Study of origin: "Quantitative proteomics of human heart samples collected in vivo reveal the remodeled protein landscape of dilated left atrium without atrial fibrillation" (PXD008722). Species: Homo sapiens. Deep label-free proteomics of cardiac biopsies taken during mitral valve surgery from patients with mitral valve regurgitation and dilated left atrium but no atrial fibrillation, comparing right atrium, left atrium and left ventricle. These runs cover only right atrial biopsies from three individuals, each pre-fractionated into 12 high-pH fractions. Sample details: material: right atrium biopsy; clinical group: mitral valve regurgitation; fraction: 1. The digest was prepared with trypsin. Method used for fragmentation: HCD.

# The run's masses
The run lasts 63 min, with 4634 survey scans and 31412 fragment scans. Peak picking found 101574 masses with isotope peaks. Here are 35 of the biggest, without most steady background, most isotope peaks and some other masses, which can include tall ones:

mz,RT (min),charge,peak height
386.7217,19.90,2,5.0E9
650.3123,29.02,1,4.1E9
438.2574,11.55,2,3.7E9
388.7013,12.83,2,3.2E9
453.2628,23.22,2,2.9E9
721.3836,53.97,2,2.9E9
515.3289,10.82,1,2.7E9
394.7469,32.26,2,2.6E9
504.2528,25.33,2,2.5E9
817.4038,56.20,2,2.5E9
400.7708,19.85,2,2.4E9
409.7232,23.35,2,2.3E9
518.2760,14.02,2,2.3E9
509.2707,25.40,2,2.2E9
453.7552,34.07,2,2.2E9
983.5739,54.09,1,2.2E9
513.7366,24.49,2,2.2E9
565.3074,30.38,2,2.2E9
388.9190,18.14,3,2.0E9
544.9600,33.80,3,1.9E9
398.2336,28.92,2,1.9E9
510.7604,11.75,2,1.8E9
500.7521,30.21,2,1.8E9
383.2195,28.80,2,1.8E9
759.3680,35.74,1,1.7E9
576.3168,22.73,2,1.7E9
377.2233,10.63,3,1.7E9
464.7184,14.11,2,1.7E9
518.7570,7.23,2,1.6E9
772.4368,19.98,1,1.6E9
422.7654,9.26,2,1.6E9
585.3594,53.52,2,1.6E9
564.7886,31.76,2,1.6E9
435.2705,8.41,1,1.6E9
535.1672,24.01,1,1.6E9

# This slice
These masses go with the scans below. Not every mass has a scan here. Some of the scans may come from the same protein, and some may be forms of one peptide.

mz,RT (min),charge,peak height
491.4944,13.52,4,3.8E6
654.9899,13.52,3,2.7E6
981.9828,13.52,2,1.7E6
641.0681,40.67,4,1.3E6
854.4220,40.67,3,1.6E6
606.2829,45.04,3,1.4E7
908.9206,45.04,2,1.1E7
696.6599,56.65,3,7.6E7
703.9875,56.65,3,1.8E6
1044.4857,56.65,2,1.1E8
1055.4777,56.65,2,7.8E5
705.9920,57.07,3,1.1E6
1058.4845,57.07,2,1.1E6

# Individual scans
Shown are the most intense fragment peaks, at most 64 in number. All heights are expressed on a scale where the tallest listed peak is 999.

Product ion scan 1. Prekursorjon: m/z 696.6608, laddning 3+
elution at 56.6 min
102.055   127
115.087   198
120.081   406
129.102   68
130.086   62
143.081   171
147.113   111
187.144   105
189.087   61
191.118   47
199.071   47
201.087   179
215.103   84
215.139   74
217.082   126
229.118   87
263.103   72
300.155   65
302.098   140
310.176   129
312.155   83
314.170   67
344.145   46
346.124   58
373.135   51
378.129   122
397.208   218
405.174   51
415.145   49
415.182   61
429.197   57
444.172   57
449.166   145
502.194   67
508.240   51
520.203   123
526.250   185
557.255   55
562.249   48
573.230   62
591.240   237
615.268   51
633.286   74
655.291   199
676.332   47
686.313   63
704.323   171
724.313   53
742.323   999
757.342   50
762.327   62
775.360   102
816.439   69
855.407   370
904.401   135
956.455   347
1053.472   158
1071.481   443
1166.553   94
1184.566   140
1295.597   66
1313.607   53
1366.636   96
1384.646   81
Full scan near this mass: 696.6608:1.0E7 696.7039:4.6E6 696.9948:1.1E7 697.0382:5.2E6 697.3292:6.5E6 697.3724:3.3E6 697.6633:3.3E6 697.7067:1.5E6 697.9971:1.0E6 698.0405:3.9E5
Fragment annotation: immonium E (102.055), a2 (115.087), immonium F (120.081), y1-18 (129.102), y1-17 (130.086), b2 (143.081), y1 (147.113), TL-28 internal (187.144), DT-28 internal (189.087), DT-18 internal (199.071), AE internal (201.087), TL internal (215.139), DT internal (217.082), LD internal (229.118), FD internal (263.103), DAI internal (300.155), DDA internal (302.098), y2 (310.176), IAE internal (314.170), SEE internal (346.124), FDD internal (378.129), y3 (397.208), b4 (405.174), DDAI internal (415.182), AELD internal (429.197), AFDD internal (449.166), b5-18 (502.194), y4-18 (508.240), b5 (520.203), y4 (526.250), b6-18 (573.230), b6 (591.240), y5 (655.291), a7 (676.332), b7-18 (686.313), b7 (704.323), y6-18 (724.313), y6 (742.323), b8 (775.360), y7 (855.407), b9 (904.401), y8 (956.455), y9-18 (1053.472), y9 (1071.481), y10-18 (1166.553), y10 (1184.566), y11-18 (1295.597), y11 (1313.607), y12-18 (1366.636), y12 (1384.646)
Peptide: AAFDDAIAELDTLSEESYK (99%)
Protein: 14-3-3 protein epsilon (YWHAE, P62258)

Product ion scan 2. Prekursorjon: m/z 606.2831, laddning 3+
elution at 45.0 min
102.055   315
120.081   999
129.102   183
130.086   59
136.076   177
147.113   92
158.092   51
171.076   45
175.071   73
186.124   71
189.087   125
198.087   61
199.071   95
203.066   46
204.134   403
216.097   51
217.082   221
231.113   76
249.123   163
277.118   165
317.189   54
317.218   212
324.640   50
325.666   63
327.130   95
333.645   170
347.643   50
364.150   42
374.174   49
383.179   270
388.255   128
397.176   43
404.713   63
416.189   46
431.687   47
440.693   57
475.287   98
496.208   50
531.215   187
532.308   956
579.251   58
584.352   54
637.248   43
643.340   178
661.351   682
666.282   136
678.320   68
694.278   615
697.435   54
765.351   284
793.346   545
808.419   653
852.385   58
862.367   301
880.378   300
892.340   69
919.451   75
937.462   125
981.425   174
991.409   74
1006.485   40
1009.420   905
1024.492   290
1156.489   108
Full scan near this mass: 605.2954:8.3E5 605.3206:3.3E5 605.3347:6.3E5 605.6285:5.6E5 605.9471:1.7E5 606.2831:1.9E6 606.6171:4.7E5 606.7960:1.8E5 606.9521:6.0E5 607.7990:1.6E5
Fragment annotation: immonium E (102.055), immonium F (120.081), y1-18 (129.102), y1-17 (130.086), immonium Y (136.076), y1 (147.113), a2 (175.071), y2-18 (186.124), SQ[Deamidated]-28 internal (189.087), GSA-18 internal (198.087), SQ[Deamidated]-18 internal (199.071), b2 (203.066), y2 (204.134), GSA internal (216.097), SQ[Deamidated] internal (217.082), Q[Deamidated]F-28 internal (249.123), Q[Deamidated]F internal (277.118), y3 (317.218), b6(2+) (347.643), SQ[Deamidated]F internal (364.150), y4 (388.255), b7(2+) (397.176), y8(2+) (404.713), b4 (416.189), b8-18(2+) (431.687), b8(2+) (440.693), y5 (475.287), b9-18(2+) (496.208), b5 (531.215), y6 (532.308), y7-18 (643.340), y7 (661.351), a6 (666.282), b6 (694.278), a7 (765.351), b7 (793.346), y8 (808.419), a8 (852.385), b8-18 (862.367), b8 (880.378), y9-18 (919.451), y9 (937.462), a9 (981.425), b9-18 (991.409), y10-18 (1006.485), b9 (1009.420), y10 (1024.492), b10 (1156.489)
Peptide: DSGRDYVSQ[Deamidated]FEGSALGK (99%)
Protein: Apolipoprotein A-I (APOA1, P02647)

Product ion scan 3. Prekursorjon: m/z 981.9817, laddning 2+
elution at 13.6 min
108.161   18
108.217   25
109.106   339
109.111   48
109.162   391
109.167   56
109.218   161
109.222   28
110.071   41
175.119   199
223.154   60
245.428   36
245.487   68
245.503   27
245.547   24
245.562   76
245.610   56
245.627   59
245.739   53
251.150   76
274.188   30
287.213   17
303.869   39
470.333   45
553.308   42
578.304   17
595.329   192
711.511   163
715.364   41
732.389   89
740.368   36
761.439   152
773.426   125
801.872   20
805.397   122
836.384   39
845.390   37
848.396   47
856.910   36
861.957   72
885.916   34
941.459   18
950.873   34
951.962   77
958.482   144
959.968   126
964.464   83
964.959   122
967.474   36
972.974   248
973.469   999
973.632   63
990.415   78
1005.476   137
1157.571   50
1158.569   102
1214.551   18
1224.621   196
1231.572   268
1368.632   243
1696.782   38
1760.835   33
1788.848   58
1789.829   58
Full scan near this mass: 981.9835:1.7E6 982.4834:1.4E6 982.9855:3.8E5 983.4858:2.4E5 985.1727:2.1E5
Fragment annotation: immonium H (110.071), y1 (175.119), a2 (223.154), b2 (251.150), y2 (274.188), b5-17 (578.304), b5 (595.329), b6-17 (715.364), b6 (732.389), b14(2+) (801.872), y7 (805.397), b15-18(2+) (836.384), b15(2+) (845.390), y15-17(2+) (848.396), y15(2+) (856.910), b16-18(2+) (885.916), b8-17 (941.459), b8 (958.482), prec-18(2+) (972.974), prec-17(2+) (973.469), y9 (1005.476), b10 (1158.569), y11-17 (1214.551), y11 (1231.572), y12 (1368.632), b16 (1788.848)
Peptide: HLTSRHPEAEMAQNSVR (99%)
Protein: Junction plakoglobin (JUP, P14923)

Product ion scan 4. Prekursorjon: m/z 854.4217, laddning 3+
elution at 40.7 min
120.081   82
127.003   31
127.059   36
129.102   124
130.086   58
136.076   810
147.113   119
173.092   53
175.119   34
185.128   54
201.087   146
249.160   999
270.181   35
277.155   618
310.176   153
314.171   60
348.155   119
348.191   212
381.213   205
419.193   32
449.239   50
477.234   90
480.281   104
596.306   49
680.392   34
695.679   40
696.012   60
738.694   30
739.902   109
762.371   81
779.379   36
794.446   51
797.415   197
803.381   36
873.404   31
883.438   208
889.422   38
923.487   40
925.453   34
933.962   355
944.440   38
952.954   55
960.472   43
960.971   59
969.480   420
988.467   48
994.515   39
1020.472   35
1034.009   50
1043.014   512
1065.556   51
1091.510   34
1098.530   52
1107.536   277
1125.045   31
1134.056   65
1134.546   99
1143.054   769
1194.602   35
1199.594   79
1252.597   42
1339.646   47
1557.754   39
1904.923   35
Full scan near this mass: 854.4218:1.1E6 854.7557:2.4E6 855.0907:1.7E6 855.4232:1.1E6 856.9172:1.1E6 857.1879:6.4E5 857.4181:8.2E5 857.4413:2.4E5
Fragment annotation: immonium F (120.081), y1-18 (129.102), y1-17 (130.086), immonium Y (136.076), y1 (147.113), AT internal (173.092), LA internal (185.128), AE internal (201.087), a2 (249.160), b2 (277.155), y2 (310.176), LAE internal (314.171), AEF internal (348.155), b3 (348.191), y3 (381.213), AEFA internal (419.193), a4 (449.239), b4 (477.234), y4 (480.281), y6 (680.392), y20(3+) (738.694), y13(2+) (739.902), y21(3+) (762.371), y7 (794.446), y14(2+) (797.415), y16(2+) (883.438), y8 (923.487), y17-17(2+) (925.453), y17(2+) (933.962), y18-18(2+) (960.472), y18-17(2+) (960.971), y18(2+) (969.480), y9 (994.515), y19-18(2+) (1034.009), y19(2+) (1043.014), y10 (1065.556), y20-18(2+) (1098.530), y20(2+) (1107.536), y21-18(2+) (1134.056), y21-17(2+) (1134.546), y21(2+) (1143.054), y11 (1194.602), y22(2+) (1199.594)
Peptide: YLAEFATGN[Deamidated]DRKEAAENSLVAYK (98%)
Protein: 14-3-3 protein epsilon (YWHAE, P62258)

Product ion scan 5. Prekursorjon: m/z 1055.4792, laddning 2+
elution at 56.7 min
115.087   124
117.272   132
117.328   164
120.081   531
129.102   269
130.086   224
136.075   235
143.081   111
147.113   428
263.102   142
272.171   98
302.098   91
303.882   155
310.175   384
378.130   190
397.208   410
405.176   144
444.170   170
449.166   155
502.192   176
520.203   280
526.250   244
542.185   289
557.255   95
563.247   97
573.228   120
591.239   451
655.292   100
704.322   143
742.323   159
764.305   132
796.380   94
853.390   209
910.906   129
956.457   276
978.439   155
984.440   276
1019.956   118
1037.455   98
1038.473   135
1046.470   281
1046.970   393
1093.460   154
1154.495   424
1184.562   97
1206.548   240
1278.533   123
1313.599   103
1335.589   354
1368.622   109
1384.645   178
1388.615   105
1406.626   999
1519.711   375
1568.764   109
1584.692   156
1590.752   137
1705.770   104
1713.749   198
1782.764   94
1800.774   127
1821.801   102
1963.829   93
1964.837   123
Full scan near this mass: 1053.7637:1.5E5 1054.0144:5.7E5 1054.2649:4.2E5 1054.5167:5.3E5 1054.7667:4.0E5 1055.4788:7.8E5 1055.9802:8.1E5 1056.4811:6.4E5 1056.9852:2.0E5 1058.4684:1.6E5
Compared with scan 1, the neutral mass is about 21.98 Da heavier. The peaks in common include scan 1's b7, y1, y2, y3, y4, y5, y6 and y8. Shifted by that mass: scan 1's y9 to 1093.460, y10 to 1206.548, y11 to 1335.589, y12 to 1406.626.
Fragment annotation: a2 (115.087), immonium F (120.081), y1-18 (129.102), y1-17 (130.086), immonium Y (136.075), b2 (143.081), y1 (147.113), FD internal (263.102), DDA internal (302.098), y2 (310.175), FDD internal (378.130), y3 (397.208), b4 (405.176), AFDD internal (449.166), b5-18 (502.192), b5 (520.203), y4 (526.250), a6 (563.247), b6-18 (573.228), b6 (591.239), y5 (655.292), b7 (704.322), y6 (742.323), y15(2+) (853.390), y16(2+) (910.906), y8 (956.457), y17(2+) (984.440), y18(2+) (1019.956), prec-18(2+) (1046.470), prec-17(2+) (1046.970), y9 (1093.460), b11 (1154.495), y10 (1206.548), y11 (1335.589), b13 (1368.622), y12-18 (1388.615), y12 (1406.626), y13 (1519.711), b15 (1584.692), y14 (1590.752), y15 (1705.770), b16 (1713.749), b17-18 (1782.764), b17 (1800.774), b18 (1963.829), b18 iso1 (1964.837)
Peptide: AAFDDAIAELDTLSEESYK, carrying a sodium ion in place of a proton (+21.982 Da) at an undetermined site (90%)
Protein: 14-3-3 protein epsilon (YWHAE, P62258)

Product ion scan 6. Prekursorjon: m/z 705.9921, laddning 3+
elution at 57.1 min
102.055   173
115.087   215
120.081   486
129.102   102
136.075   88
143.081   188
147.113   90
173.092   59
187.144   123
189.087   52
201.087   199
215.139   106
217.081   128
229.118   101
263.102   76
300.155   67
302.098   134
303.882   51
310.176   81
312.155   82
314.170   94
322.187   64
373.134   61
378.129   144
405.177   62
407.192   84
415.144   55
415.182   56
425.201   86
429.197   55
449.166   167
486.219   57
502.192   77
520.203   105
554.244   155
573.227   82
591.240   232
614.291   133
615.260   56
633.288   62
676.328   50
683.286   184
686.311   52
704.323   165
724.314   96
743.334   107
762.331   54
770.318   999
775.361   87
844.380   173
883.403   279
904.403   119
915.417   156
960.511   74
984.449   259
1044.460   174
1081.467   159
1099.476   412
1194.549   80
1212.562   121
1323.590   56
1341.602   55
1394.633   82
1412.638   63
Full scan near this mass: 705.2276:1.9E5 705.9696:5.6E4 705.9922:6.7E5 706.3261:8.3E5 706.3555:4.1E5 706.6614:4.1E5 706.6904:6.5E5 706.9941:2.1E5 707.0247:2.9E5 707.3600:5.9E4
Against scan 1, the neutral mass is about 27.99 Da heavier. Recurring here: that scan's b4, b5, b6, b7, b8, b9, y1 and y2. Moved by the same mass: scan 1's y3 to 425.201, y4 to 554.244, y5 to 683.286, y6 to 770.318, y7 to 883.403.
Fragment annotation: immonium E (102.055), a2 (115.087), immonium F (120.081), y1-18 (129.102), immonium Y (136.075), b2 (143.081), y1 (147.113), AE-28 internal (173.092), TL-28 internal (187.144), DT-28 internal (189.087), AE internal (201.087), TL internal (215.139), DT internal (217.081), LD internal (229.118), FD internal (263.102), DAI internal (300.155), DDA internal (302.098), y2 (310.176), IAE internal (314.170), FDD internal (378.129), b4 (405.177), y3-18 (407.192), DDAI internal (415.182), y3 (425.201), AELD internal (429.197), AFDD internal (449.166), b5-18 (502.192), b5 (520.203), y4 (554.244), b6-18 (573.227), b6 (591.240), a7 (676.328), y5 (683.286), b7-18 (686.311), b7 (704.323), y6 (770.318), b8 (775.361), y7 (883.403), b9 (904.403), y8 (984.449), y9-18 (1081.467), y9 (1099.476), y10-18 (1194.549), y10 (1212.562), y11-18 (1323.590), y11 (1341.602), y12-18 (1394.633), y12 (1412.638)
Peptide: AAFDDAIAELDTLSEES[Formyl]YK (90%)
Protein: 14-3-3 protein epsilon (YWHAE, P62258)

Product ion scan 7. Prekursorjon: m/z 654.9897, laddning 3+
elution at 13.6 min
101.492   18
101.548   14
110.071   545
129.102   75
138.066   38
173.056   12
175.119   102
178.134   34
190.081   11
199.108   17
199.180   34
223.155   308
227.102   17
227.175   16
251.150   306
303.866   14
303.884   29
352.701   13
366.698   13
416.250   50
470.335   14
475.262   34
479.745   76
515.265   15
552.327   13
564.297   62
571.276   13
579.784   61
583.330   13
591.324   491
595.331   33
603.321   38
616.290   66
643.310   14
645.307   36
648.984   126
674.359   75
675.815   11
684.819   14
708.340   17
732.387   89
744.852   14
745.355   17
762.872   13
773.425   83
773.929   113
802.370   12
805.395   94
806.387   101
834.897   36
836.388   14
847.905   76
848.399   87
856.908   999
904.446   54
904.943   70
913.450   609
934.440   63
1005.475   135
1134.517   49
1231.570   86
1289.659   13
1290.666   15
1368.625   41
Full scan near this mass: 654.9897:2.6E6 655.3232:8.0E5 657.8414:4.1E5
Same neutral mass as scan 3, in a different charge state and at about the same time. Recurring here: scan 3's b5, b6, y1, y7, y9, y11, y12 and y15(2+).
Fragment annotation: immonium H (110.071), y1 (175.119), PE-28 internal (199.108), a2 (223.155), PE internal (227.102), b2 (251.150), b6(2+) (366.698), y4 (475.262), b8(2+) (479.745), b9(2+) (515.265), b10-17(2+) (571.276), b10(2+) (579.784), b5 (595.331), y5 (603.321), y11(2+) (616.290), b11(2+) (645.307), prec-18(3+) (648.984), y6 (674.359), y12-18(2+) (675.815), y12(2+) (684.819), b6 (732.387), b13(2+) (744.852), b13(2+) iso1 (745.355), y13(2+) (762.872), y7 (805.395), y14(2+) (806.387), b15-18(2+) (836.388), y15-18(2+) (847.905), y15-17(2+) (848.399), y15(2+) (856.908), y16-18(2+) (904.446), y16-17(2+) (904.943), y16(2+) (913.450), y8 (934.440), y9 (1005.475), y10 (1134.517), y11 (1231.570), y12 (1368.625)
Peptide: HLTSRHPEAEMAQNSVR (99%)
Protein: Junction plakoglobin (JUP, P14923)

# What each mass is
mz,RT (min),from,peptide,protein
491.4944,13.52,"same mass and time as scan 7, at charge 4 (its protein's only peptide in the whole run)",HLTSRHPEAEMAQNSVR,JUP (rests on one peptide)
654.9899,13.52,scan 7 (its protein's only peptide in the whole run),HLTSRHPEAEMAQNSVR,JUP (rests on one peptide)
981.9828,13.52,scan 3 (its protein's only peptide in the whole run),HLTSRHPEAEMAQNSVR,JUP (rests on one peptide)
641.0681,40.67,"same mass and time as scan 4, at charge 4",YLAEFATGN[Deamidated]DRKEAAENSLVAYK,YWHAE
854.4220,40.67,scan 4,YLAEFATGN[Deamidated]DRKEAAENSLVAYK,YWHAE
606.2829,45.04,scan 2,DSGRDYVSQ[Deamidated]FEGSALGK,APOA1
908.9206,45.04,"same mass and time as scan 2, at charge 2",DSGRDYVSQ[Deamidated]FEGSALGK,APOA1
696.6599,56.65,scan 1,AAFDDAIAELDTLSEESYK,YWHAE
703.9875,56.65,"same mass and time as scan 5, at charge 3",AAFDDAIAELDTLSEESYK with a sodium ion in place of a proton (+21.982 Da); the site is not settled,YWHAE
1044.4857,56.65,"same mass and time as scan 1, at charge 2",AAFDDAIAELDTLSEESYK,YWHAE
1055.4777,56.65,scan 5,AAFDDAIAELDTLSEESYK + a sodium ion in place of a proton (+21.982 Da) (site open),YWHAE
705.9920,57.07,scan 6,AAFDDAIAELDTLSEES[Formyl]YK,YWHAE
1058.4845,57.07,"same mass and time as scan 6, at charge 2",AAFDDAIAELDTLSEES[Formyl]YK,YWHAE

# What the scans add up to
- Scans 1, 4, 5 and 6: 2 peptides of 14-3-3 protein epsilon (YWHAE, P62258). These scans cover residues 131-153 and 197-215 of its 255 residues.